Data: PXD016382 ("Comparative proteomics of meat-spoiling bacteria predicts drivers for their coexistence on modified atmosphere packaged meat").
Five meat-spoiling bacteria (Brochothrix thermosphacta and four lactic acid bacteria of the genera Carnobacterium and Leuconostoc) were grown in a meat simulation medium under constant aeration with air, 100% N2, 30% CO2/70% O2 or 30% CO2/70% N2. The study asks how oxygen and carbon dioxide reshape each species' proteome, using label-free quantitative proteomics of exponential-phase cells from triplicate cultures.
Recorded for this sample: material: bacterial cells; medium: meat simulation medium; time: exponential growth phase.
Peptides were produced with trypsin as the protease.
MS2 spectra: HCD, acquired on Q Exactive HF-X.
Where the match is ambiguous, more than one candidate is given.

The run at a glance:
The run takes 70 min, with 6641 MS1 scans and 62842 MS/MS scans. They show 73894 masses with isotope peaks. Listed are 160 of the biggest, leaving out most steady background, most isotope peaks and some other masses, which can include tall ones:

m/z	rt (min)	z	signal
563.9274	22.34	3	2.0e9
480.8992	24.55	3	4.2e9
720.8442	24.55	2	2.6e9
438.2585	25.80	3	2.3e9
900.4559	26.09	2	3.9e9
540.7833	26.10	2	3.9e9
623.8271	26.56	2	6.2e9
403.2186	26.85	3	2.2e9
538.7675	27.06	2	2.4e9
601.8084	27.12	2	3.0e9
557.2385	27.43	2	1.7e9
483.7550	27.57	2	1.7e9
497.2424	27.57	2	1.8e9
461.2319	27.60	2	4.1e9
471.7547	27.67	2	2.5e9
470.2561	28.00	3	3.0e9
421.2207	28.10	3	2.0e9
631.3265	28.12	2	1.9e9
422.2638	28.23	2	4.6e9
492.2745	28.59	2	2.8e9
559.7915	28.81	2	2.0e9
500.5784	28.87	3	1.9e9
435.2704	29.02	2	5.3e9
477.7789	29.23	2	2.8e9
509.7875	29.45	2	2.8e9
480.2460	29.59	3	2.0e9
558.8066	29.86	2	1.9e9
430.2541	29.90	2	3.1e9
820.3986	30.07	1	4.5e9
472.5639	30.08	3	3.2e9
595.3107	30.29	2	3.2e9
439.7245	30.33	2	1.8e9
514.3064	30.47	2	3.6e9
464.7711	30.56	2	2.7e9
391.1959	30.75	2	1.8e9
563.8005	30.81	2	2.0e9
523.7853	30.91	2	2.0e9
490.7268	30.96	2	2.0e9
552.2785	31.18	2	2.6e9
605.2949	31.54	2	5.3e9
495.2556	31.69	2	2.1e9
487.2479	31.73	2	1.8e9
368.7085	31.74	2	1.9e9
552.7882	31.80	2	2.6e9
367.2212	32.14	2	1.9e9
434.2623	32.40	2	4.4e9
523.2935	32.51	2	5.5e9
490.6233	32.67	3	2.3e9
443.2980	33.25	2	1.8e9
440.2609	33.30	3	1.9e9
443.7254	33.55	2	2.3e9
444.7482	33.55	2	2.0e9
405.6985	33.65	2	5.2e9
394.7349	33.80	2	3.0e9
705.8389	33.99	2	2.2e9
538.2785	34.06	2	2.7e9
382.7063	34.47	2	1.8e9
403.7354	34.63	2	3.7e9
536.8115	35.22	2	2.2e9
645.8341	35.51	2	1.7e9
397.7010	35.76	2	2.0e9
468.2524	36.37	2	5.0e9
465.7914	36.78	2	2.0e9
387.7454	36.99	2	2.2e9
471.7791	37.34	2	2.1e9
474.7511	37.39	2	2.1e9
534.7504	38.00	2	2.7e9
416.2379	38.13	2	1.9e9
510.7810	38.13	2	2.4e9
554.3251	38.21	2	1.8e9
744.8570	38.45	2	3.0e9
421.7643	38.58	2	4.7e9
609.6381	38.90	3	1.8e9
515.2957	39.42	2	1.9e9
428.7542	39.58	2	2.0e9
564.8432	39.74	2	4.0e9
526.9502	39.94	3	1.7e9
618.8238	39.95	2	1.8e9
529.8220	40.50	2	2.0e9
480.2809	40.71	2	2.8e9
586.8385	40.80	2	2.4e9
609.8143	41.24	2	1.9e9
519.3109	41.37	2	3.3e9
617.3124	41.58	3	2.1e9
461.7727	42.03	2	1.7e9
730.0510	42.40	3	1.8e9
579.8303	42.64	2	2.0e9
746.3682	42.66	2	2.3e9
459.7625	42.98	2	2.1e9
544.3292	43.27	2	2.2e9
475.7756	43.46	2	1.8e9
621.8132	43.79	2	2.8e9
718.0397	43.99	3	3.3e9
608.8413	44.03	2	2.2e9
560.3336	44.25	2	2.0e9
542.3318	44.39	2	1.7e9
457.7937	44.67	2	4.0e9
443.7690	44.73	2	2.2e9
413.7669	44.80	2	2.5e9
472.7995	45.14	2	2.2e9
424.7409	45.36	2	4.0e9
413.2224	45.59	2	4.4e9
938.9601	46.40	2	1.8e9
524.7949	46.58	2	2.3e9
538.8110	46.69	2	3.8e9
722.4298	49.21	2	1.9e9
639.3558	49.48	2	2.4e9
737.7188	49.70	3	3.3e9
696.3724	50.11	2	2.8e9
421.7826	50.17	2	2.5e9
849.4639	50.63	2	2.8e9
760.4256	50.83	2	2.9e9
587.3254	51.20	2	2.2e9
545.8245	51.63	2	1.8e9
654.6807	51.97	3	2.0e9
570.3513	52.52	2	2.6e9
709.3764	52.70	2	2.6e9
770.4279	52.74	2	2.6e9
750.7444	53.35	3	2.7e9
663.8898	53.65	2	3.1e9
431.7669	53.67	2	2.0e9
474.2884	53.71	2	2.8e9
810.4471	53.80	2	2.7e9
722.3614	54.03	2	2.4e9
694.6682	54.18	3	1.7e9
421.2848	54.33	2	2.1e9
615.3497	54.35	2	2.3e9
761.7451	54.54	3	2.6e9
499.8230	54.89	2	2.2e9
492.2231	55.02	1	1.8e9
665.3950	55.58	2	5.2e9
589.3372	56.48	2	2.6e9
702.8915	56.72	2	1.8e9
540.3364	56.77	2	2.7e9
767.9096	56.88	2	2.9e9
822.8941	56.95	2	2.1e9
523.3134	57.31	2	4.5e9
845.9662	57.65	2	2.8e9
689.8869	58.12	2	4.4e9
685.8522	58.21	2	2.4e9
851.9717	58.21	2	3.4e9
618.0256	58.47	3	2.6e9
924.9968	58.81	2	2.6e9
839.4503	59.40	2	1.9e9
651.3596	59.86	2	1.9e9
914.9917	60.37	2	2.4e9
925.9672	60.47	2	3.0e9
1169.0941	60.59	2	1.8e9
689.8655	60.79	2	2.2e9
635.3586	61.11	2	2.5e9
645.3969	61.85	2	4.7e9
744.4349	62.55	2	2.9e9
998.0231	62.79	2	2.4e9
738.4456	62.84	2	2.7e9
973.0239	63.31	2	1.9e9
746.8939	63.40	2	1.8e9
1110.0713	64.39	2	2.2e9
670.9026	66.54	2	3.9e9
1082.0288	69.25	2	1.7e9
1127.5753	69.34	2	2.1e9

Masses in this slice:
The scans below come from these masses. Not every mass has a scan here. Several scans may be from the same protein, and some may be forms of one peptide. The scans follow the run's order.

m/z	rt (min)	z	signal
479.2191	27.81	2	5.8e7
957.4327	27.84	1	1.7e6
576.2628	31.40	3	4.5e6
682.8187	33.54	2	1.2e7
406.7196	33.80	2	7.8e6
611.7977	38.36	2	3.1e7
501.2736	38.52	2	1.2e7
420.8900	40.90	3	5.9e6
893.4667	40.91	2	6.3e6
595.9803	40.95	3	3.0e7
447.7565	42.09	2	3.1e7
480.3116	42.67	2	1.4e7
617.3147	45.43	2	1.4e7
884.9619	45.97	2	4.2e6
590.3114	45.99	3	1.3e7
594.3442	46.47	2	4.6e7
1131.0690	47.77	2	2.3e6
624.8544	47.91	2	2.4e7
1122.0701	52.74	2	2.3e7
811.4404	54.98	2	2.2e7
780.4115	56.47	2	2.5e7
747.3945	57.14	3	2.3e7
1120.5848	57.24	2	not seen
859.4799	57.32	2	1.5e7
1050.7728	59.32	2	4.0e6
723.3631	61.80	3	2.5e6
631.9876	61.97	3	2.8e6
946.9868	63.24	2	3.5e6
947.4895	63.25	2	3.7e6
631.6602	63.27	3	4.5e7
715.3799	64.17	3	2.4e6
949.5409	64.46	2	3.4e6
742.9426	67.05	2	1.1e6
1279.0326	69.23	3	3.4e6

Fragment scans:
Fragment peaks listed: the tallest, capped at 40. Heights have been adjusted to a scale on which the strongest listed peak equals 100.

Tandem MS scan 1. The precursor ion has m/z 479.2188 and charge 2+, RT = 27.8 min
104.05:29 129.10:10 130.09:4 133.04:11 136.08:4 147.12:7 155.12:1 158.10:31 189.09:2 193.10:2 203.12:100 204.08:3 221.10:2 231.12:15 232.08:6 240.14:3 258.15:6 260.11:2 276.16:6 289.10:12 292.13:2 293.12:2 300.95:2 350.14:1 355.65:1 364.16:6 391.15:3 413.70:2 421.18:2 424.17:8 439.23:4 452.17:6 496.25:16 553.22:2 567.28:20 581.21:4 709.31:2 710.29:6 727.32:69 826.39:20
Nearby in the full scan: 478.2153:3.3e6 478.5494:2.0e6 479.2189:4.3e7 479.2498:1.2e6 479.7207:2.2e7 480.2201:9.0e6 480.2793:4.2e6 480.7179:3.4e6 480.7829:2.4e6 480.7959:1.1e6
Peptide matches:
  MVC(cam)AGYEK - 0.99
Protein: Acyl-CoA thioesterase (RAK27_09930, A0AAW9JWI2)
What each peak is: y1 at 147.12; y2 at 276.16; y3 at 439.23; y4 at 496.25; y5 at 567.28; y6 at 727.32; y6²⁺ at 364.16; y7 at 826.39; y7²⁺ at 413.70; b2 at 231.12; b3 at 391.15; y1-H2O at 129.10; y1-NH3 at 130.09; y2-H2O at 258.15; y6-H2O at 709.31; y6-NH3 at 710.29; a2 at 203.12; int(GY-CO) at 193.10; int(C(cam)A-CO) at 204.08; int(GY) at 221.10; int(C(cam)A) at 232.08; int(VC(cam)) at 260.11; int(C(cam)AG) at 289.10; int(AGY) at 292.13; int(YE) at 293.12; int(GYE) at 350.14; int(AGYE) at 421.18; int(C(cam)AGY) at 452.17; imm M at 104.05; imm C(cam) at 133.04; imm Y at 136.08

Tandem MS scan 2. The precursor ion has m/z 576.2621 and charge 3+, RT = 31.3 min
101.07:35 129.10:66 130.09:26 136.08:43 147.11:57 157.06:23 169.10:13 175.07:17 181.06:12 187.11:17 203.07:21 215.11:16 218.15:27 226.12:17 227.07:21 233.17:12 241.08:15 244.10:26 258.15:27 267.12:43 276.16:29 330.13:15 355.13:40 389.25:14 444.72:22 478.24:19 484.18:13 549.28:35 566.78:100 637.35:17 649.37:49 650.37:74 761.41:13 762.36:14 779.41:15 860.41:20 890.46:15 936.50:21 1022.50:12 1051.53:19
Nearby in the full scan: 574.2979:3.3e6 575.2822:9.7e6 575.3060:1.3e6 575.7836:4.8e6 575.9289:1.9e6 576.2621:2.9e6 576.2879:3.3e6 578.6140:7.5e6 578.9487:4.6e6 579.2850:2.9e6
Peptide matches: unidentified

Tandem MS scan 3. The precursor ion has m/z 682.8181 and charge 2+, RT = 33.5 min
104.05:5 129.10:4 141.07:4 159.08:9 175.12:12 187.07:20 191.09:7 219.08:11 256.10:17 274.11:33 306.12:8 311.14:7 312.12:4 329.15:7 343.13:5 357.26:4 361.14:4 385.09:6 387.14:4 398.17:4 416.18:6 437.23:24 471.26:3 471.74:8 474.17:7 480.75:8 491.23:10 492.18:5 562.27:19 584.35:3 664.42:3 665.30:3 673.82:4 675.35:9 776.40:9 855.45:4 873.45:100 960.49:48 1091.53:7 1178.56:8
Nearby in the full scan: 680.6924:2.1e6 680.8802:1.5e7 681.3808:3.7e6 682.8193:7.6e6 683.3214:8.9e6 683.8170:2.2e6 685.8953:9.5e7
Peptide matches:
  GESMSPTLANSDR - 0.99
Protein: Signal peptidase I (lepB, A0AAW9JU86)
What each peak is: y1 at 175.12; y4 at 491.23; y5 at 562.27; y6 at 675.35; y7 at 776.40; y8 at 873.45; y8²⁺ at 437.23; y9 at 960.49; y9²⁺ at 480.75; y10 at 1091.53; y11 at 1178.56; b2 at 187.07; b3 at 274.11; y8-H2O at 855.45; y9-H2O²⁺ at 471.74; b3-H2O at 256.10; b4-H2O at 387.14; b5-H2O at 474.17; a2 at 159.08; precursor-H2O²⁺ at 673.82; int(SM-CO) at 191.09; int(SM) at 219.08; int(SMS) at 306.12; imm M at 104.05

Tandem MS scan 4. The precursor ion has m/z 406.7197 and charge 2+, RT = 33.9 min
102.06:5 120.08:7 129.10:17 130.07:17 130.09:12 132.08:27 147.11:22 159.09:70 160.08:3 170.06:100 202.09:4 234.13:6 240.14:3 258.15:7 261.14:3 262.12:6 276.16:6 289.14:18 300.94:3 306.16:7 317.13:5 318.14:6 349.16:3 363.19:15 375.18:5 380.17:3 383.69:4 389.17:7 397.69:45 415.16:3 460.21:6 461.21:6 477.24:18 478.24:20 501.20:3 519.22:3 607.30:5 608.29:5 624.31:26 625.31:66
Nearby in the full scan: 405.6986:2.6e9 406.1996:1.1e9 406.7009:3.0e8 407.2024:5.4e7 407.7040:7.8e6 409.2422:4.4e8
Peptide matches: no reliable match

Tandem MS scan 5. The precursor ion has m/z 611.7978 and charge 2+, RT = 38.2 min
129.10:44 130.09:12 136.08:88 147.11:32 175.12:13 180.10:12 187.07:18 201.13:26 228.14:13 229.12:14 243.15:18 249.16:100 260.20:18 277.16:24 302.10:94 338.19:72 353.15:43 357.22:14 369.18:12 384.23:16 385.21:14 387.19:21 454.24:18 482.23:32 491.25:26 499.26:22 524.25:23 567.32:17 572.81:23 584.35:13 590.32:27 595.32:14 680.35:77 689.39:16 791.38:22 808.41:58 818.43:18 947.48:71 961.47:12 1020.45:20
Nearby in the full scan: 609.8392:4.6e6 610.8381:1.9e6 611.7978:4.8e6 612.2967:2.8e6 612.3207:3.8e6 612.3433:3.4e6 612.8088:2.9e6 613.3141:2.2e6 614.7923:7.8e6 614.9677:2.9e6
Peptide matches:
  ADDIQGVADYR - 0.99
Protein: Signal peptidase I (lepB, A0AAW9JU86)
What each peak is: y1 at 175.12; y2 at 338.19; y4 at 524.25; y6 at 680.35; y7 at 808.41; b2 at 187.07; b3 at 302.10; y7-NH3 at 791.38; int(GVA) at 228.14; imm Y at 136.08
Further peaks fit a co-eluting peptide: YIEEVVGSEAK (2+), giving y1 at 147.11; b2 at 277.16; y5 at 491.25; y6 at 590.32; y7 at 689.39; y8 at 818.43; y9 at 947.48

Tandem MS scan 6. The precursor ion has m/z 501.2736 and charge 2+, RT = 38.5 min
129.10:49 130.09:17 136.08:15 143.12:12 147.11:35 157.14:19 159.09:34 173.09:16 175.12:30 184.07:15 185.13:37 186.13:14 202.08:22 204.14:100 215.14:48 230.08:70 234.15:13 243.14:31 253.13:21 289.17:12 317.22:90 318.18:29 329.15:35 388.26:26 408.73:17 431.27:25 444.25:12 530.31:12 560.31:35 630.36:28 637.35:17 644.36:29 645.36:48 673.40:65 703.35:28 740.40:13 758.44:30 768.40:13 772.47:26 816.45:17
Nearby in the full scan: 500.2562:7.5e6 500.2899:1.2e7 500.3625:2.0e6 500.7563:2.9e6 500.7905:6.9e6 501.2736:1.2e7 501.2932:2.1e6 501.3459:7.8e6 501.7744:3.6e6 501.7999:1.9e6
Peptide matches:
  NDVLEINGK - 0.99
Protein: Signal peptidase I (lepB, A0AAW9JU86)
What each peak is: y1 at 147.11; y2 at 204.14; y3 at 318.18; y4 at 431.27; y5 at 560.31; y6 at 673.40; y7 at 772.47; y8²⁺ at 444.25; b2 at 230.08; b3 at 329.15; y1-H2O at 129.10; y1-NH3 at 130.09; y2-H2O at 186.13; a2 at 202.08

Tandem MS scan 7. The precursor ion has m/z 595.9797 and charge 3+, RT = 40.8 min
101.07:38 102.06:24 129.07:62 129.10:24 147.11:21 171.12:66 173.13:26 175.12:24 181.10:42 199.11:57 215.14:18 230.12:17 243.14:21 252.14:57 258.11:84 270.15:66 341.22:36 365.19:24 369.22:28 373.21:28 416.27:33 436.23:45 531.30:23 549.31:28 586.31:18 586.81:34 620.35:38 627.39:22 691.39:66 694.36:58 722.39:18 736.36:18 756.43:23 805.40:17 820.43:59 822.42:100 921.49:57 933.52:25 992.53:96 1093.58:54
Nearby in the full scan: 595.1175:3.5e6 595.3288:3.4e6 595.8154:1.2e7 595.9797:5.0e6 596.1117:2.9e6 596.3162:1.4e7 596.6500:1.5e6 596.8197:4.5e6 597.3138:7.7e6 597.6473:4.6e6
Peptide matches:
  IHLETQVTQYAEPEK - 0.90
Protein: DUF1934 domain-containing protein (RAK27_09505, A0AAW9JUF0)
What each peak is: y1 at 147.11; y3 at 373.21; y6 at 736.36; b6 at 722.39; y1-H2O at 129.10

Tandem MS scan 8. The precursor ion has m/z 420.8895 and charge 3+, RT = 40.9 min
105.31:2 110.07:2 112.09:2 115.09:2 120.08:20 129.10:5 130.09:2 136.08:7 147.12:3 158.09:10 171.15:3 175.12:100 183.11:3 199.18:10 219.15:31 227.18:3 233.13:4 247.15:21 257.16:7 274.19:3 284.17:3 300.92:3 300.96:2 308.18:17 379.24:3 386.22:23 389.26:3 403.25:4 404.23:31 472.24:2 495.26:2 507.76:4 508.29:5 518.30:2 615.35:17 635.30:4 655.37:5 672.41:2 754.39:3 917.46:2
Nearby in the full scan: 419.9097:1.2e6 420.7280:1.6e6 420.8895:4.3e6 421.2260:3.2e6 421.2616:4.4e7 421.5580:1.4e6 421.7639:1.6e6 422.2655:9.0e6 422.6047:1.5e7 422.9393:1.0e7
Peptide matches:
  VFPYDLNQHK - 0.99
Protein: Acyl-CoA thioesterase (RAK27_09930, A0AAW9JWI2)
What each peak is: y1 at 147.12; y2 at 284.17; y6 at 754.39; y7 at 917.46; y8²⁺ at 507.76; b2 at 247.15; y1-H2O at 129.10; y1-NH3 at 130.09; a2 at 219.15; imm H at 110.07; imm F at 120.08; imm Y at 136.08

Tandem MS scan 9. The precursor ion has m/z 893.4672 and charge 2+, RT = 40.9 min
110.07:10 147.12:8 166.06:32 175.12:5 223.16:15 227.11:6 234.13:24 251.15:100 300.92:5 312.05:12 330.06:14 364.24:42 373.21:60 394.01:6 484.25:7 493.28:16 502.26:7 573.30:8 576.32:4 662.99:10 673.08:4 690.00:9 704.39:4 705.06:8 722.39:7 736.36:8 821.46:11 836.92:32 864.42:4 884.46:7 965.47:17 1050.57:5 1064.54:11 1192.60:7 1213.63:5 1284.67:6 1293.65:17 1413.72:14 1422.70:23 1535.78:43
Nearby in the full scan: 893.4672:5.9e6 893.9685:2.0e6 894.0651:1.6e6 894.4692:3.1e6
The same neutral mass as scan 7, in a different charge state and at about the same time. Recurring here: that scan's b6, y1, y3 and y6.
Peptide matches:
  IHLETQVTQYAEPEK - 0.99
Protein: DUF1934 domain-containing protein (RAK27_09505, A0AAW9JUF0)
What each peak is: y1 at 147.12; y3 at 373.21; y4 at 502.26; y5 at 573.30; y6 at 736.36; y7 at 864.42; y8 at 965.47; y9 at 1064.54; y10 at 1192.60; y11 at 1293.65; y12 at 1422.70; y13 at 1535.78; y14²⁺ at 836.92; b2 at 251.15; b3 at 364.24; b4 at 493.28; b6 at 722.39; b7 at 821.46; b9 at 1050.57; b10 at 1213.63; b11 at 1284.67; b12 at 1413.72; y4-H2O at 484.25; b5-H2O at 576.32; b6-H2O at 704.39; a2 at 223.16; precursor-H2O²⁺ at 884.46; int(EP) at 227.11; imm H at 110.07

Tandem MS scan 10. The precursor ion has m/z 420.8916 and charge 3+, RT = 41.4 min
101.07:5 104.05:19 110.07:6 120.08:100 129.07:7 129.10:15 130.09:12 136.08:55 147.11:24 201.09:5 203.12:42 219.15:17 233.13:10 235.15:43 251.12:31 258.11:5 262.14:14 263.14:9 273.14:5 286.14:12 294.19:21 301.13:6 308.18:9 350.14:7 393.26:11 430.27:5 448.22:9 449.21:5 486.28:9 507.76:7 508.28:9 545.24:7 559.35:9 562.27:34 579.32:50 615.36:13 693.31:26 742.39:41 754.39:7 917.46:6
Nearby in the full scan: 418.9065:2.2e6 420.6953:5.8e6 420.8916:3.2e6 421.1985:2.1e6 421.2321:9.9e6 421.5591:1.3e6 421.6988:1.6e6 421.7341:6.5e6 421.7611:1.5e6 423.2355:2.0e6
The same precursor as scan 8. Shared peaks include scan 8's y1, y6, y7 and y8²⁺.
Peptide matches:
  VFPYDLNQHK - 0.90
Protein: Acyl-CoA thioesterase (RAK27_09930, A0AAW9JWI2)
What each peak is: y1 at 147.11; y6 at 754.39; y7 at 917.46; y8²⁺ at 507.76; y1-NH3 at 130.09; a2 at 219.15; imm H at 110.07; imm F at 120.08; imm Y at 136.08

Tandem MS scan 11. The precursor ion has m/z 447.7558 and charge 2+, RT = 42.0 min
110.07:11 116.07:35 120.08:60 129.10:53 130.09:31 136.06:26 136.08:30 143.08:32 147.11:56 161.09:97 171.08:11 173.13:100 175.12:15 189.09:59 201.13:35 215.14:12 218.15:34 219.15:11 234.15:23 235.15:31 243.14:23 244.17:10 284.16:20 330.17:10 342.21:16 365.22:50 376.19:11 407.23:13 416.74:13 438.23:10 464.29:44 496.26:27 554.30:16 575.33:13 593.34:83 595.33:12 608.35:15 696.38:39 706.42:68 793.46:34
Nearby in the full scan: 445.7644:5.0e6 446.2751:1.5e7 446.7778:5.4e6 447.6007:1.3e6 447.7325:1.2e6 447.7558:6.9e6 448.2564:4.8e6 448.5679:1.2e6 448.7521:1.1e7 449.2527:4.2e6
Peptide matches:
  TSIEVFAK - 0.99
Protein: Acyl-CoA thioesterase (RAK27_09930, A0AAW9JWI2)
What each peak is: y1 at 147.11; y2 at 218.15; y3 at 365.22; y4 at 464.29; y5 at 593.34; y6 at 706.42; y7 at 793.46; b2 at 189.09; y1-H2O at 129.10; y1-NH3 at 130.09; y2-NH3 at 201.13; y5-H2O at 575.33; b2-H2O at 171.08; b3-H2O at 284.16; a2 at 161.09; int(IE-CO) at 215.14; int(IE) at 243.14; int(SIE) at 330.17; int(IEV) at 342.21; int(EVF) at 376.19; imm F at 120.08

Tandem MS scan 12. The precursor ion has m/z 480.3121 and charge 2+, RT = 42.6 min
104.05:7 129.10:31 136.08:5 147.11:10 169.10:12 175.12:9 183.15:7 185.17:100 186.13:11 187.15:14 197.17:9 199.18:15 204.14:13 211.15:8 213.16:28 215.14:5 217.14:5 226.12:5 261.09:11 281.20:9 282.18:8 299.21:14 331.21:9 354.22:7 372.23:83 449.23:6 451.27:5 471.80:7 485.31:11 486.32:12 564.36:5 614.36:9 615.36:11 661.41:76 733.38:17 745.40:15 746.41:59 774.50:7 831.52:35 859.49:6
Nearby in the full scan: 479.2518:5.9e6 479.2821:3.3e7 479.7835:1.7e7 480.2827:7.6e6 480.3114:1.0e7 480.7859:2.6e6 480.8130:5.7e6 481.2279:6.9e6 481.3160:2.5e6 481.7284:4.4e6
Peptide matches:
  KGLPIYLR - 0.99
Protein: MazG nucleotide pyrophosphohydrolase domain-containing protein (RAK27_04195, A0AAW9JN55)
What each peak is: y1 at 175.12; y3 at 451.27; y4 at 564.36; y5 at 661.41; y5²⁺ at 331.21; y6 at 774.50; y7 at 831.52; b2 at 186.13; b3 at 299.21; b2-NH3 at 169.10; b3-H2O at 281.20; b3-NH3 at 282.18; precursor-NH3²⁺ at 471.80; imm Y at 136.08
Further peaks fit a co-eluting peptide: VIMEIPAGK (2+), giving y1 at 147.11; y2 at 204.14; b2 at 213.16; y4 at 372.23; y5 at 485.31; y6 at 614.36; y7 at 745.40

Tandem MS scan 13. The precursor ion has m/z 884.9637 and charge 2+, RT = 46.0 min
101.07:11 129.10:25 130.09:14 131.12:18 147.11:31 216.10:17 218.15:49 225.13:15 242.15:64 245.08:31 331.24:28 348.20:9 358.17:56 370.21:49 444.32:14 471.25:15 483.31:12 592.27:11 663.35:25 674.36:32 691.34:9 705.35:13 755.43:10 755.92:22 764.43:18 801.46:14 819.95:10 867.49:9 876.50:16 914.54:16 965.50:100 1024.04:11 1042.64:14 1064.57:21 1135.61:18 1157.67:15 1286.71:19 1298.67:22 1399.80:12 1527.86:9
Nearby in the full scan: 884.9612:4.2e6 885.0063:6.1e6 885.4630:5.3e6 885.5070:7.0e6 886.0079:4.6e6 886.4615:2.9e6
Peptide matches:
  EDIIYAVPGHPMVAEK - 0.98
Protein: MazG nucleotide pyrophosphohydrolase domain-containing protein (RAK27_04195, A0AAW9JN55)
What each peak is: y1 at 147.11; y6 at 674.36; y9 at 965.50; y10 at 1064.57; y11 at 1135.61; y12 at 1298.67; b2 at 245.08; b3 at 358.17; b4 at 471.25; b6 at 705.35; y1-H2O at 129.10; y1-NH3 at 130.09; int(IYA) at 348.20
Further peaks fit a co-eluting peptide: LQQLEDKLNNELLAK (2+), giving y2 at 218.15; b2 at 242.15; y3 at 331.24; b3 at 370.21; y4 at 444.32; y7 at 801.46; y8 at 914.54; y9 at 1042.64; y10 at 1157.67; y11 at 1286.71; y12 at 1399.80; y13 at 1527.86

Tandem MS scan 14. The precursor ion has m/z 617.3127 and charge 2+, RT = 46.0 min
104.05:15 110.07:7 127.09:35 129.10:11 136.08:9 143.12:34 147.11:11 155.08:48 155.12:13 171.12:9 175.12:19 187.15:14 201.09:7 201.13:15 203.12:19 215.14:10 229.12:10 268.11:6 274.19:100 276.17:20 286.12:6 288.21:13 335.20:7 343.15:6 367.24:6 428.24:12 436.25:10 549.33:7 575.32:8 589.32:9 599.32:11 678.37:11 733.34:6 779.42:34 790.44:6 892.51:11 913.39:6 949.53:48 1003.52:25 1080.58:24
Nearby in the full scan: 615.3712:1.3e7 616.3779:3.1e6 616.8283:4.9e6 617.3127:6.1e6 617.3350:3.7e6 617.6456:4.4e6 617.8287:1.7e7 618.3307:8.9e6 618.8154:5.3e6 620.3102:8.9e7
Peptide matches:
  VMGEELLTGER - 0.40
Protein: Acyl-CoA thioesterase (RAK27_09930, A0AAW9JWI2), if the peptide is right
What each peak is: y1 at 175.12; y5 at 575.32; y9 at 1003.52; a2 at 203.12; imm M at 104.05

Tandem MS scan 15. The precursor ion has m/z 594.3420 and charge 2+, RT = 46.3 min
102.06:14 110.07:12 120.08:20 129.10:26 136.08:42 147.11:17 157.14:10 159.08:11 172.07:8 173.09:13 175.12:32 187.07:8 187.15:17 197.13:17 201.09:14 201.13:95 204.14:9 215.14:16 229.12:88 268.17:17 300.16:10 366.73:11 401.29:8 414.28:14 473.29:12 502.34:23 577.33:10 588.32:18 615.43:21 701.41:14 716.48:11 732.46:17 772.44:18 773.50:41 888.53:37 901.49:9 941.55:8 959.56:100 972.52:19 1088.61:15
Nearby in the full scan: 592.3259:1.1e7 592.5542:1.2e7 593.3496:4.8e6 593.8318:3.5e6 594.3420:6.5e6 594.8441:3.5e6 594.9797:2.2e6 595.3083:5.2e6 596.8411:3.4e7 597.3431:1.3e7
Peptide matches:
  VEADGTITLIR - 0.99
Protein: DUF1934 domain-containing protein (RAK27_09505, A0AAW9JUF0)
What each peak is: y1 at 175.12; y3 at 401.29; y4 at 502.34; y5 at 615.43; y6 at 716.48; y7 at 773.50; y8 at 888.53; y9 at 959.56; y10 at 1088.61; b2 at 229.12; b3 at 300.16; y9-H2O at 941.55; a2 at 201.13; int(GT) at 159.08; int(AD) at 187.07; int(TI-CO) at 187.15; int(TI-H2O) at 197.13; int(TI) at 215.14; imm E at 102.06

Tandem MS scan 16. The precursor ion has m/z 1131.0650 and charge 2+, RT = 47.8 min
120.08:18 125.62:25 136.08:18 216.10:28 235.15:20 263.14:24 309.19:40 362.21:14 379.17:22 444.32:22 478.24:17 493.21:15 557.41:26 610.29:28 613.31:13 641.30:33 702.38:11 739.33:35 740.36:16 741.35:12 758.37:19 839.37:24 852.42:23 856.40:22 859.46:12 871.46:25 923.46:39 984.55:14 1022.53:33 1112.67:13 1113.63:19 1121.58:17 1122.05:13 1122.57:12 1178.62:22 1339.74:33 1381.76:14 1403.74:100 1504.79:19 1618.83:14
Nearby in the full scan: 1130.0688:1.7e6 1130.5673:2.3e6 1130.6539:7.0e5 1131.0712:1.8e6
Peptide matches:
  YVTNYNTPQGVVALETM(ox)TNK with an M+2 precursor - 0.98
Protein: DUF1934 domain-containing protein (RAK27_09505, A0AAW9JUF0)
What each peak is: y3 at 362.21; y5 at 610.29; y6 at 739.33; y7 at 852.42; y8 at 923.46; y9 at 1022.53; y11 at 1178.62; y13 at 1403.74; y13²⁺ at 702.38; y14 at 1504.79; y15 at 1618.83; b2 at 263.14; b4 at 478.24; b5 at 641.30; b7 at 856.40; y8-CH4SO at 859.46; y13-CH4SO at 1339.74; b7-NH3 at 839.37; a2 at 235.15; a5 at 613.31; int(TN) at 216.10; int(TNY) at 379.17; int(TNYN) at 493.21; imm Y at 136.08

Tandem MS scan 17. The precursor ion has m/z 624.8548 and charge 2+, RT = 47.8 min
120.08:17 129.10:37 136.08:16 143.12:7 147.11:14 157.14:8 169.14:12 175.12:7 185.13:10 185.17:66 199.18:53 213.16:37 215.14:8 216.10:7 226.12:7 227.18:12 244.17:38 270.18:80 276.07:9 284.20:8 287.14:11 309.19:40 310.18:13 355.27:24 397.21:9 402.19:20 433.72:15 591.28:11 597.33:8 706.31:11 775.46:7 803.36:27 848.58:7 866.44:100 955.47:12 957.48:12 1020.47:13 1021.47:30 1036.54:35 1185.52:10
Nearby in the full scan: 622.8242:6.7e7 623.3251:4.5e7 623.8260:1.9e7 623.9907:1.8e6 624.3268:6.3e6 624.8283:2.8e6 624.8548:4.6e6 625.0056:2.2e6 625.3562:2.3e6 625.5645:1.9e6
Peptide matches:
  VIGLPGDSISYK - 0.99
Protein: Signal peptidase I (lepB, A0AAW9JU86)
What each peak is: y1 at 147.11; y2 at 310.18; y3 at 397.21; y5 at 597.33; y8 at 866.44; y8²⁺ at 433.72; y10 at 1036.54; b2 at 213.16; b3 at 270.18; y1-H2O at 129.10; a2 at 185.17; int(IGL) at 284.20; imm Y at 136.08

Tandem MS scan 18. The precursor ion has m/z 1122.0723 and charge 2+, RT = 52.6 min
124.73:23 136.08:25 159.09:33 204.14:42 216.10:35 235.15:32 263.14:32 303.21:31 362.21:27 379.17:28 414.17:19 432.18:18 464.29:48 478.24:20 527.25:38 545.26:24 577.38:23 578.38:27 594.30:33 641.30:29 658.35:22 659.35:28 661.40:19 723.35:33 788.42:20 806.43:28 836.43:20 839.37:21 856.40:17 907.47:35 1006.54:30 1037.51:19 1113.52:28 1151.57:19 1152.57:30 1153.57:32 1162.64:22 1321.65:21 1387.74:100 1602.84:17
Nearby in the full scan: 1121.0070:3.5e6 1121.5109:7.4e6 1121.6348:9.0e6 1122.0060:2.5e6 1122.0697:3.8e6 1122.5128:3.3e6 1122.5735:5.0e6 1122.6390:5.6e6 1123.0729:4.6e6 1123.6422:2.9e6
Peptide matches:
  YVTNYNTPQGVVALETMTNK - 0.99
Protein: DUF1934 domain-containing protein (RAK27_09505, A0AAW9JUF0)
What each peak is: y3 at 362.21; y5 at 594.30; y6 at 723.35; y7 at 836.43; y8 at 907.47; y9 at 1006.54; y11 at 1162.64; y13 at 1387.74; y15 at 1602.84; b2 at 263.14; b4 at 478.24; b5 at 641.30; b7 at 856.40; b7-NH3 at 839.37; a2 at 235.15; int(TN) at 216.10; int(TNY) at 379.17; imm Y at 136.08

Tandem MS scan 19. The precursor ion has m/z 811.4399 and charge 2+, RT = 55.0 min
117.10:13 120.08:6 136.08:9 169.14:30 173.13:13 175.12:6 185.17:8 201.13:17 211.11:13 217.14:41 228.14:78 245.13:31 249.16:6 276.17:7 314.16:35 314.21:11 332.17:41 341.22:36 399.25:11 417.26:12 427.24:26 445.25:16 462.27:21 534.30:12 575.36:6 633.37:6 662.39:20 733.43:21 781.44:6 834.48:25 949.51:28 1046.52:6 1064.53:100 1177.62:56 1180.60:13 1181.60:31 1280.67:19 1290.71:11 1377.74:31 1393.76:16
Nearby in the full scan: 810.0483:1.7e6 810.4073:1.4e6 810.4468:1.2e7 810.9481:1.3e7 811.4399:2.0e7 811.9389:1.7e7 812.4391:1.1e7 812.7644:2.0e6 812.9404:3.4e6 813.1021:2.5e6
Peptide matches:
  LMSLIDDTASISVTR - 0.99
Protein: Acyl-CoA thioesterase (RAK27_09930, A0AAW9JWI2)
What each peak is: y1 at 175.12; y2 at 276.17; y4 at 462.27; y5 at 575.36; y6 at 662.39; y7 at 733.43; y8 at 834.48; y9 at 949.51; y10 at 1064.53; y11 at 1177.62; y12 at 1290.71; y13 at 1377.74; b2 at 245.13; b3 at 332.17; b4 at 445.25; y10-H2O at 1046.52; b3-H2O at 314.16; b4-H2O at 427.24; a2 at 217.14; a4 at 417.26; int(SL-CO) at 173.13; int(SL) at 201.13; int(SLI) at 314.21
Further peaks fit a co-eluting peptide: VQLVGDDLFVTNTAK (2+), giving b2 at 228.14; b3 at 341.22; y5 at 534.30; y6 at 633.37; y11 at 1180.60

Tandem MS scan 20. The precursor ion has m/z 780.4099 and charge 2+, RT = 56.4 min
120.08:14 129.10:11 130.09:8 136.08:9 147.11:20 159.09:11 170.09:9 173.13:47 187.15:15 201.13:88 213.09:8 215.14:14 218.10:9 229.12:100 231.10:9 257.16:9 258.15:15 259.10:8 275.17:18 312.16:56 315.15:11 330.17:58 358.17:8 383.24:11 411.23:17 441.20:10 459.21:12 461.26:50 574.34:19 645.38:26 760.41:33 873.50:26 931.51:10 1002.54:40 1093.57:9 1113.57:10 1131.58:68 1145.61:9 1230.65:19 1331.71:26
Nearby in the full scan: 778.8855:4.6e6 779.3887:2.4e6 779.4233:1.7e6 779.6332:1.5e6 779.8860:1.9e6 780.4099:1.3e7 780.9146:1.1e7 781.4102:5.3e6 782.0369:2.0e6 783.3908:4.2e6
Peptide matches:
  VETVEELDALWQK - 0.99
Protein: MazG nucleotide pyrophosphohydrolase domain-containing protein (RAK27_04195, A0AAW9JN55)
What each peak is: y1 at 147.11; y2 at 275.17; y3 at 461.26; y4 at 574.34; y5 at 645.38; y6 at 760.41; y7 at 873.50; y8 at 1002.54; y9 at 1131.58; y10 at 1230.65; y11 at 1331.71; b2 at 229.12; b3 at 330.17; y1-H2O at 129.10; y1-NH3 at 130.09; y2-H2O at 257.16; y2-NH3 at 258.15; y9-H2O at 1113.57; b3-H2O at 312.16; b4-H2O at 411.23; a2 at 201.13; int(ET-H2O) at 213.09; int(ET) at 231.10; int(EE) at 259.10; int(WQ) at 315.15; int(VEE) at 358.17; int(ETVE) at 459.21; imm W at 159.09

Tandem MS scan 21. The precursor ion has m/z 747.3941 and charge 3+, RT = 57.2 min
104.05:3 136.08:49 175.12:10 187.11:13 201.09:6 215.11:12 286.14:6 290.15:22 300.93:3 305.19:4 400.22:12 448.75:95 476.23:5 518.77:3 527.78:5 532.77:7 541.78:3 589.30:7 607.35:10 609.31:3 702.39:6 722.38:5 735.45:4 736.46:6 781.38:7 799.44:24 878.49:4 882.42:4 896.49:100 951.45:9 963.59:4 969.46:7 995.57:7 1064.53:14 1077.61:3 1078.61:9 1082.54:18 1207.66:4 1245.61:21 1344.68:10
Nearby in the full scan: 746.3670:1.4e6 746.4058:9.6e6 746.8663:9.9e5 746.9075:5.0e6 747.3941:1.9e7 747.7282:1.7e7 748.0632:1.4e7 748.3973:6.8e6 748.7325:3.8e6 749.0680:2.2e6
Peptide matches:
  MEGVHNLTSLYVPPLALDDR - 0.99
Protein: MazG nucleotide pyrophosphohydrolase domain-containing protein (RAK27_04195, A0AAW9JN55)
What each peak is: y1 at 175.12; y2 at 290.15; y5 at 589.30; y6 at 702.39; y7 at 799.44; y7²⁺ at 400.22; y8 at 896.49; y8²⁺ at 448.75; y9 at 995.57; b7 at 781.38; b8 at 882.42; b9 at 969.46; b10 at 1082.54; b10²⁺ at 541.78; b11 at 1245.61; b12 at 1344.68; y8-H2O at 878.49; b9-H2O at 951.45; b9-H2O²⁺ at 476.23; b10-H2O at 1064.53; b10-H2O²⁺ at 532.77; int(EGV) at 286.14; int(PPLALD) at 607.35; imm M at 104.05; imm Y at 136.08

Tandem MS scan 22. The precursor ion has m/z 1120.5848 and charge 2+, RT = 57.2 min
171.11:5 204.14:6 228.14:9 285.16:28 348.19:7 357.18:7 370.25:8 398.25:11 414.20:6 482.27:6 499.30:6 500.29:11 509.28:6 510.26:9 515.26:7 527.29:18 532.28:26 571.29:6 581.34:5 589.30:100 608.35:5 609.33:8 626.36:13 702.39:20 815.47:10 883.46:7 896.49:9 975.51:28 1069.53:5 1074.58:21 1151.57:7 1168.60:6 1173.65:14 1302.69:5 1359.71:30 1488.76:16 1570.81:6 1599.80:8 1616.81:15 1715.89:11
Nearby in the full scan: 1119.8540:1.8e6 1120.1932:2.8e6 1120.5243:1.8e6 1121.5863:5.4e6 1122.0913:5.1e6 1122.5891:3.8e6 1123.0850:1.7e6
The same neutral mass as scan 21, at another charge and at about the same time. Recurring here: that scan's y5, y6 and y8.
Peptide matches:
  MEGVHNLTSLYVPPLALDDR - 0.60
Protein: MazG nucleotide pyrophosphohydrolase domain-containing protein (RAK27_04195, A0AAW9JN55), if the peptide is right
What each peak is: y5 at 589.30; y6 at 702.39; y8 at 896.49; y5-H2O at 571.29

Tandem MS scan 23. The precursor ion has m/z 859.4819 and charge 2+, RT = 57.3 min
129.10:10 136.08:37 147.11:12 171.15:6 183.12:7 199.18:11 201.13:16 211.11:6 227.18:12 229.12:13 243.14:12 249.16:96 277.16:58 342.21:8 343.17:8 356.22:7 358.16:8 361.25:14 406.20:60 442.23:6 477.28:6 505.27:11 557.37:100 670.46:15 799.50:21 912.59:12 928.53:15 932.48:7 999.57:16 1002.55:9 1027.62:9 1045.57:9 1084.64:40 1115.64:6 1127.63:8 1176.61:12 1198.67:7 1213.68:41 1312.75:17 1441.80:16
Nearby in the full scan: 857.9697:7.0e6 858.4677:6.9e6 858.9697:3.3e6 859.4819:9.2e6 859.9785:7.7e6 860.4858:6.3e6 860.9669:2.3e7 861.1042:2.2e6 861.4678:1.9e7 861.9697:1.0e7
Peptide matches:
  YIEVEGDIEIPVTIK - 0.99
Protein: DUF1934 domain-containing protein (RAK27_09505, A0AAW9JUF0)
What each peak is: y1 at 147.11; y3 at 361.25; y5 at 557.37; y6 at 670.46; y7 at 799.50; y8 at 912.59; y9 at 1027.62; y10 at 1084.64; y11 at 1213.68; y12 at 1312.75; y13 at 1441.80; b2 at 277.16; b3 at 406.20; b4 at 505.27; y1-H2O at 129.10; a2 at 249.16; int(VT-H2O) at 183.12; int(VT) at 201.13; int(EV-H2O) at 211.11; int(EV) at 229.12; int(IE) at 243.14; int(IEV) at 342.21; int(IEI) at 356.22; int(EVE) at 358.16; imm Y at 136.08

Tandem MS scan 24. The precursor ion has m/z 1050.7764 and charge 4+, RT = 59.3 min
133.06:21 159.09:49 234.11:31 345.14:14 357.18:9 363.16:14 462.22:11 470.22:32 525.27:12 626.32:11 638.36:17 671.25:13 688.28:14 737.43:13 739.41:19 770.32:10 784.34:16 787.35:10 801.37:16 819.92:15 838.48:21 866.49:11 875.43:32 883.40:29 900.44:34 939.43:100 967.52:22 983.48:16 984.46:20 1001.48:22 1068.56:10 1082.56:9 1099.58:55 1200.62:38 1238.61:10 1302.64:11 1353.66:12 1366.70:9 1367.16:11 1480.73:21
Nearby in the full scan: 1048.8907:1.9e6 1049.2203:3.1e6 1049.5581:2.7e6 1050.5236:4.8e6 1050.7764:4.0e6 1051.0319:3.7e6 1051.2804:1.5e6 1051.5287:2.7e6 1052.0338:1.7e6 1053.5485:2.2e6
Peptide matches:
  LTLQEIYPDDHQVALVHSAGSEAEQIDWLPLYEM(ox)DR with an M+2 precursor - 0.60
Protein: MazG nucleotide pyrophosphohydrolase domain-containing protein (RAK27_04195, A0AAW9JN55), if the peptide is right
What each peak is: y7 at 939.43; y7²⁺ at 470.22; y9 at 1238.61; b24²⁺ at 1302.64; b27²⁺ at 1480.73; y7-CH4SO at 875.43; int(AGSE) at 345.14; int(QID) at 357.18; imm W at 159.09

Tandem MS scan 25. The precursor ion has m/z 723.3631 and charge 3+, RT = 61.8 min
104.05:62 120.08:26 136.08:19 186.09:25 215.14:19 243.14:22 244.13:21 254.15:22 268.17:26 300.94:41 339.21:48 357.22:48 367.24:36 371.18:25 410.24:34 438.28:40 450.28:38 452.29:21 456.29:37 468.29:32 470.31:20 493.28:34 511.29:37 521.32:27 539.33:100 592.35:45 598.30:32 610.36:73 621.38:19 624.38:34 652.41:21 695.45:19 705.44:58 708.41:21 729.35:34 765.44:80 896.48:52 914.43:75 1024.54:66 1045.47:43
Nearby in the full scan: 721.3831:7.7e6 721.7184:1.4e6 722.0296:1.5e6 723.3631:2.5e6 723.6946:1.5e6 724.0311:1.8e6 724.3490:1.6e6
Peptide matches:
  HVFDVMGQMVQMGSGLYLR - 0.99
Protein: DUF1934 domain-containing protein (RAK27_09505, A0AAW9JUF0)
What each peak is: y5 at 621.38; y6 at 708.41; y7 at 765.44; y8 at 896.48; y9 at 1024.54; b5 at 598.30; b6 at 729.35; b8 at 914.43; b9 at 1045.47; imm M at 104.05; imm F at 120.08; imm Y at 136.08

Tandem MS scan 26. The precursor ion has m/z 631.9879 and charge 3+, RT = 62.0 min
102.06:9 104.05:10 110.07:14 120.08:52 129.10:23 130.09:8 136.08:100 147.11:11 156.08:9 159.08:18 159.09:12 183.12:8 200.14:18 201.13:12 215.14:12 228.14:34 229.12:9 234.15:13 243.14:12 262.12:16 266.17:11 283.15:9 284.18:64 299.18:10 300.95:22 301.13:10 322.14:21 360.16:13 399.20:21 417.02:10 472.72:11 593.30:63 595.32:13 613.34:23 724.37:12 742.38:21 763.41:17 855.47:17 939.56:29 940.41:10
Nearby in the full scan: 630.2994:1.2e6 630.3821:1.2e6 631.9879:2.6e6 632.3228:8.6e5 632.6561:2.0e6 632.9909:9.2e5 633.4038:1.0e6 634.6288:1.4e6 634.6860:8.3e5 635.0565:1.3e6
Peptide matches:
  TGYFNLEDVLETLN(deam)HK - 0.99
Protein: MazG nucleotide pyrophosphohydrolase domain-containing protein (RAK27_04195, A0AAW9JN55)
What each peak is: y1 at 147.11; y2 at 284.18; y3 at 399.20; y5 at 613.34; y6 at 742.38; y7 at 855.47; b2 at 159.08; b3 at 322.14; b8 at 940.41; y1-H2O at 129.10; y1-NH3 at 130.09; y2-H2O at 266.17; y6-H2O at 724.37; int(NL-CO) at 200.14; int(LN(deam)-CO) at 201.13; int(TL) at 215.14; int(NL) at 228.14; int(LN(deam)) at 229.12; int(LE) at 243.14; int(FN) at 262.12; imm E at 102.06; imm H at 110.07; imm F at 120.08; imm Y at 136.08

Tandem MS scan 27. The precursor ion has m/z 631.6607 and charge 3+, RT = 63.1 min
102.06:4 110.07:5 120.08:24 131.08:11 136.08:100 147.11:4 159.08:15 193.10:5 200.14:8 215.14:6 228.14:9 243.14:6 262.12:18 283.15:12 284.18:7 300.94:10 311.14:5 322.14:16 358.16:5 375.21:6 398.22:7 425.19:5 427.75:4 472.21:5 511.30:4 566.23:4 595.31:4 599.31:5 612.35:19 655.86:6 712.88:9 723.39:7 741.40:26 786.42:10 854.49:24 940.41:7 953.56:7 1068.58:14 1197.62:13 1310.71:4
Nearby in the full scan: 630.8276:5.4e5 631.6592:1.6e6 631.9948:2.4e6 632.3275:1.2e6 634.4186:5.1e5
Relative to scan 26, the neutral mass is about 0.98 Da lighter. The peaks in common include that scan's b2, b3, b8, y1 and y2. Shifted by that mass: scan 26's y3 to 398.22, y5 to 612.35, y6 to 741.40, y7 to 854.49.
Peptide matches:
  TGYFNLEDVLETLNHK - 0.99
Protein: MazG nucleotide pyrophosphohydrolase domain-containing protein (RAK27_04195, A0AAW9JN55)
What each peak is: y1 at 147.11; y2 at 284.18; y3 at 398.22; y4 at 511.30; y5 at 612.35; y6 at 741.40; y7 at 854.49; y7²⁺ at 427.75; y8 at 953.56; y9 at 1068.58; y10 at 1197.62; y10²⁺ at 599.31; y11 at 1310.71; y11²⁺ at 655.86; y12²⁺ at 712.88; y13²⁺ at 786.42; b2 at 159.08; b3 at 322.14; b8 at 940.41; y6-H2O at 723.39; b5-NH3 at 566.23; a2 at 131.08; int(NL-CO) at 200.14; int(TL) at 215.14; int(NL) at 228.14; int(LE) at 243.14; int(FN) at 262.12; int(YF-CO) at 283.15; int(YF) at 311.14; int(LED) at 358.16; int(FNL) at 375.21; int(YFN) at 425.19; int(NLED) at 472.21; imm E at 102.06; imm H at 110.07; imm F at 120.08; imm Y at 136.08

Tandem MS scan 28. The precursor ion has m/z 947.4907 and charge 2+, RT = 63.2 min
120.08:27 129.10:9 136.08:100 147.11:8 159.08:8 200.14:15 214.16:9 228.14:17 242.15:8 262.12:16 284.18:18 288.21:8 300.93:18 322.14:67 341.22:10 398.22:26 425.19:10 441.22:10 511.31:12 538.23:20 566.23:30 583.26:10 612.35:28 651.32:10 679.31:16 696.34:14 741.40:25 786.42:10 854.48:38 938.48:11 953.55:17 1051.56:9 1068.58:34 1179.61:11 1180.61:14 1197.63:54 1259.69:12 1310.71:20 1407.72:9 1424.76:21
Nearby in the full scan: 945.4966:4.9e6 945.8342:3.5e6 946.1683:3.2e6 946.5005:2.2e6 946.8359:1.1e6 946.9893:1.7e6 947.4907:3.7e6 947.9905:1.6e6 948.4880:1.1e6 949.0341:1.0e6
Peptide matches:
  TGYFNLEDVLETLNHK with an M+1 precursor - 0.99
Protein: MazG nucleotide pyrophosphohydrolase domain-containing protein (RAK27_04195, A0AAW9JN55)
What each peak is: y1 at 147.11; y2 at 284.18; y3 at 398.22; y4 at 511.31; y5 at 612.35; y6 at 741.40; y7 at 854.48; y8 at 953.55; y9 at 1068.58; y10 at 1197.63; y11 at 1310.71; y12 at 1424.76; y13²⁺ at 786.42; b2 at 159.08; b3 at 322.14; b5 at 583.26; b6 at 696.34; y1-H2O at 129.10; y9-NH3 at 1051.56; y10-H2O at 1179.61; y12-NH3 at 1407.72; b5-NH3 at 566.23; b6-NH3 at 679.31; precursor-NH3²⁺ at 938.48; int(NL-CO) at 200.14; int(NL) at 228.14; int(FN) at 262.12; int(YFN) at 425.19; imm F at 120.08; imm Y at 136.08; y10-H2O 13C at 1180.61

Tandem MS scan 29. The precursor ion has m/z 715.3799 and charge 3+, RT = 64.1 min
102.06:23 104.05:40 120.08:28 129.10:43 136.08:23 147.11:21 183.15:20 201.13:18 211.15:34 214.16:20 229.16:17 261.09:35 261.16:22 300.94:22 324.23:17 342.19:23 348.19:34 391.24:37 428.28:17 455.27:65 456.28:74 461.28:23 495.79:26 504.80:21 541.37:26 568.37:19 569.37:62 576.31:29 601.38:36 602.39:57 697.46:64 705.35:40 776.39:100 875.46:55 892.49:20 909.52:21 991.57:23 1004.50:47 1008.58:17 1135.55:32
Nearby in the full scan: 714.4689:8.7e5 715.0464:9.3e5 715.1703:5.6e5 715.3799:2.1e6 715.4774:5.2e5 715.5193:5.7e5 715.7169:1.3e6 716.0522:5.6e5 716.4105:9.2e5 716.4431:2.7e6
Peptide matches:
  QIAKPIEEVMEVAEDLSNK with an M+1 precursor - 0.99
Protein: histidine kinase (RAK27_08880, A0AAW9JVW3)
What each peak is: y1 at 147.11; y2 at 261.16; y3 at 348.19; y4 at 461.28; y5 at 576.31; y6 at 705.35; y7 at 776.39; y8 at 875.46; y9 at 1004.50; y10 at 1135.55; b8 at 909.52; b9 at 1008.58; b9²⁺ at 504.80; y1-H2O at 129.10; b8-NH3 at 892.49; b9-H2O²⁺ at 495.79; a2 at 214.16; int(PI-CO) at 183.15; int(LS) at 201.13; int(PI) at 211.15; int(ME) at 261.09; imm E at 102.06; imm M at 104.05

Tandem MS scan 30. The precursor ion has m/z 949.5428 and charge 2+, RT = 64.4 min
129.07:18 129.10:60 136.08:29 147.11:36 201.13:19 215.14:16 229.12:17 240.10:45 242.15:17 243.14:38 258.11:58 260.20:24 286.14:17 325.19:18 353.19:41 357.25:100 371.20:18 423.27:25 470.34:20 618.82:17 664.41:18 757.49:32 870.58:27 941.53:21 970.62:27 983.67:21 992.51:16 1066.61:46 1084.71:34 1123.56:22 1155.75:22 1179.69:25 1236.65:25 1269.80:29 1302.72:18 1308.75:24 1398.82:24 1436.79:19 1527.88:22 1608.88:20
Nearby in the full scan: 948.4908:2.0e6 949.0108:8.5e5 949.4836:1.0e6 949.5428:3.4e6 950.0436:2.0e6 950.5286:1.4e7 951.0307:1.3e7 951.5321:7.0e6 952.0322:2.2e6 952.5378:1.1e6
Peptide matches:
  EQLEENATLISSLLPLK - 0.99
Protein: histidine kinase (RAK27_08880, A0AAW9JVW3)
What each peak is: y1 at 147.11; y2 at 260.20; y3 at 357.25; y4 at 470.34; y7 at 757.49; y8 at 870.58; y9 at 983.67; y10 at 1084.71; y11 at 1155.75; y12 at 1269.80; y14 at 1527.88; b2 at 258.11; b3 at 371.20; y1-H2O at 129.10; b2-H2O at 240.10; b3-H2O at 353.19; int(IS) at 201.13; int(TL) at 215.14; int(QL) at 242.15; int(LE) at 243.14
Further peaks fit a co-eluting peptide: KYTAQEISAMILQYLK (2+), giving y3 at 423.27; y5 at 664.41; y9 at 1066.61; b10 at 1123.56; y10 at 1179.69; b11 at 1236.65; y11 at 1308.75; y14 at 1608.88

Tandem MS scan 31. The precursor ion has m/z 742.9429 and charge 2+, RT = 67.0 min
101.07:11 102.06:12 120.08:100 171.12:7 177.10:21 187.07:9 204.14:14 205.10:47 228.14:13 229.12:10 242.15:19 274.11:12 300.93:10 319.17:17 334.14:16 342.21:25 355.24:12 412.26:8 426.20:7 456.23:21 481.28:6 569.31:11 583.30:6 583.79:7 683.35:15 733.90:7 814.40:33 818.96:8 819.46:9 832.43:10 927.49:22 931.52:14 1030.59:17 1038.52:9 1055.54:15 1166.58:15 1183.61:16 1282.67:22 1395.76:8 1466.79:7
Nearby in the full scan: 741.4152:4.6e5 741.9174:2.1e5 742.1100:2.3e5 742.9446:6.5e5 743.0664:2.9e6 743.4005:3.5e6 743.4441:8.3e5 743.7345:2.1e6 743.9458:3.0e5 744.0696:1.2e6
Peptide matches:
  LDLLVNDILELSK - 0.90
Protein: histidine kinase (RAK27_08880, A0AAW9JVW3)
What each peak is: y8 at 931.52; y9 at 1030.59; b2 at 229.12; b3 at 342.21

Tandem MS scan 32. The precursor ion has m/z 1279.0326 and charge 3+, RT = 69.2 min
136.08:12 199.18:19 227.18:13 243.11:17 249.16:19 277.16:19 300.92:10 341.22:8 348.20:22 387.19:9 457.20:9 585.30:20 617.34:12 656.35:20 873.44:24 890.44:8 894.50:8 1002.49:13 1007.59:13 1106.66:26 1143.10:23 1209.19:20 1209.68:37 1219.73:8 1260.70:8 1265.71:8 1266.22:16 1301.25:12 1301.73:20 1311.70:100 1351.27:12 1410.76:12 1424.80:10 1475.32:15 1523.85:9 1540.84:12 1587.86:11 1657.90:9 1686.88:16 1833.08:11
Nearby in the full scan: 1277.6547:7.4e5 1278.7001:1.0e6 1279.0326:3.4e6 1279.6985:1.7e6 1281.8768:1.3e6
Peptide matches:
  YLAATSFMTFVALPTEEKPVILVPLVEPETLEER with an M+2 precursor - 0.60
Protein: Acyl-CoA thioesterase (RAK27_09930, A0AAW9JWI2), if the peptide is right
What each peak is: y7 at 873.44; y8 at 1002.49; y11 at 1311.70; y11²⁺ at 656.35; y12 at 1410.76; y13 at 1523.85; y22²⁺ at 1265.71; b2 at 277.16; b3 at 348.20; a2 at 249.16; int(EEK) at 387.19; int(PTEE) at 457.20; int(PTEEK) at 585.30; imm Y at 136.08; y22²⁺ 13C at 1266.22

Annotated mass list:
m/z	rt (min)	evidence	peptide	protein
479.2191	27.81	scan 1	MVC(cam)AGYEK	Acyl-CoA thioesterase (A0AAW9JWI2)
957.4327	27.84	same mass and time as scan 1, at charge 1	MVC(cam)AGYEK	Acyl-CoA thioesterase (A0AAW9JWI2)
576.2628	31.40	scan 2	unknown	-
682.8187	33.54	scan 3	GESMSPTLANSDR	lepB
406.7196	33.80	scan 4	unknown	-
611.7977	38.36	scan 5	ADDIQGVADYR	lepB
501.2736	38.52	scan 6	NDVLEINGK	lepB
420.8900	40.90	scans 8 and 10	VFPYDLNQHK	Acyl-CoA thioesterase (A0AAW9JWI2)
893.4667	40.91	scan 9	IHLETQVTQYAEPEK	DUF1934 domain-containing protein (A0AAW9JUF0)
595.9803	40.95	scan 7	IHLETQVTQYAEPEK	DUF1934 domain-containing protein (A0AAW9JUF0)
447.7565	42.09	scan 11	TSIEVFAK	Acyl-CoA thioesterase (A0AAW9JWI2)
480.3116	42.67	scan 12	KGLPIYLR	MazG nucleotide pyrophosphohydrolase domain-containing protein (A0AAW9JN55)
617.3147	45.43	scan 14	VMGEELLTGER (only a guess)	Acyl-CoA thioesterase (A0AAW9JWI2), if the peptide is right
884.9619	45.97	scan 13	EDIIYAVPGHPMVAEK	MazG nucleotide pyrophosphohydrolase domain-containing protein (A0AAW9JN55)
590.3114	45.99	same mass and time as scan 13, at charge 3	EDIIYAVPGHPMVAEK	MazG nucleotide pyrophosphohydrolase domain-containing protein (A0AAW9JN55)
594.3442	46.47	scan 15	VEADGTITLIR	DUF1934 domain-containing protein (A0AAW9JUF0)
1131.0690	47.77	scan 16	YVTNYNTPQGVVALETM(ox)TNK with an M+2 precursor	DUF1934 domain-containing protein (A0AAW9JUF0)
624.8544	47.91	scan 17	VIGLPGDSISYK	lepB
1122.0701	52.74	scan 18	YVTNYNTPQGVVALETMTNK	DUF1934 domain-containing protein (A0AAW9JUF0)
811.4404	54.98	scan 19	LMSLIDDTASISVTR	Acyl-CoA thioesterase (A0AAW9JWI2)
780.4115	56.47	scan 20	VETVEELDALWQK	MazG nucleotide pyrophosphohydrolase domain-containing protein (A0AAW9JN55)
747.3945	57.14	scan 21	MEGVHNLTSLYVPPLALDDR	MazG nucleotide pyrophosphohydrolase domain-containing protein (A0AAW9JN55)
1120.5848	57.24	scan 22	MEGVHNLTSLYVPPLALDDR (uncertain)	MazG nucleotide pyrophosphohydrolase domain-containing protein (A0AAW9JN55), if the peptide is right
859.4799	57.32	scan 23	YIEVEGDIEIPVTIK	DUF1934 domain-containing protein (A0AAW9JUF0)
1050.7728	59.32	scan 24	LTLQEIYPDDHQVALVHSAGSEAEQIDWLPLYEM(ox)DR with an M+2 precursor (uncertain)	MazG nucleotide pyrophosphohydrolase domain-containing protein (A0AAW9JN55), if the peptide is right
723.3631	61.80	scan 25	HVFDVMGQMVQMGSGLYLR	DUF1934 domain-containing protein (A0AAW9JUF0)
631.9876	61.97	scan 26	TGYFNLEDVLETLN(deam)HK	MazG nucleotide pyrophosphohydrolase domain-containing protein (A0AAW9JN55)
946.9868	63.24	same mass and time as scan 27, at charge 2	TGYFNLEDVLETLNHK	MazG nucleotide pyrophosphohydrolase domain-containing protein (A0AAW9JN55)
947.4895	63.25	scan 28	TGYFNLEDVLETLNHK with an M+1 precursor	MazG nucleotide pyrophosphohydrolase domain-containing protein (A0AAW9JN55)
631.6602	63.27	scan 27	TGYFNLEDVLETLNHK	MazG nucleotide pyrophosphohydrolase domain-containing protein (A0AAW9JN55)
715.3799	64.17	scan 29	QIAKPIEEVMEVAEDLSNK with an M+1 precursor	histidine kinase (A0AAW9JVW3)
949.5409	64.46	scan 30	EQLEENATLISSLLPLK	histidine kinase (A0AAW9JVW3)
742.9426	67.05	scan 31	LDLLVNDILELSK	histidine kinase (A0AAW9JVW3)
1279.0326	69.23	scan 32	YLAATSFMTFVALPTEEKPVILVPLVEPETLEER with an M+2 precursor (uncertain)	Acyl-CoA thioesterase (A0AAW9JWI2), if the peptide is right

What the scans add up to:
- Scans 1, 8, 10, 11 and 19: 4 peptides of Acyl-CoA thioesterase (RAK27_09930, A0AAW9JWI2). These scans cover residues 23-32, 39-53, 91-98 and 144-151 of its 186 residues. Scans 14 and 32 may belong here too.
- Scans 3, 5, 6 and 17: 4 peptides of Signal peptidase I (lepB, A0AAW9JU86). These scans cover residues 47-59, 90-110 and 171-181 of its 193 residues.
- Scans 7, 9, 15, 16, 18, 23 and 25: 5 peptides of DUF1934 domain-containing protein (RAK27_09505, A0AAW9JUF0). These scans cover residues 11-70 and 86-105 of its 143 residues.
- Scans 12, 13, 20, 21, 26, 27 and 28: 5 peptides of MazG nucleotide pyrophosphohydrolase domain-containing protein (RAK27_04195, A0AAW9JN55). These scans cover residues 27-34, 84-99, 208-227, 302-317 and 331-343 of its 353 residues. Scans 22 and 24 may belong here too.
- Scans 29, 30 and 31: 3 peptides of histidine kinase (RAK27_08880, A0AAW9JVW3). These scans cover residues 41-57, 193-211 and 417-429 of its 589 residues.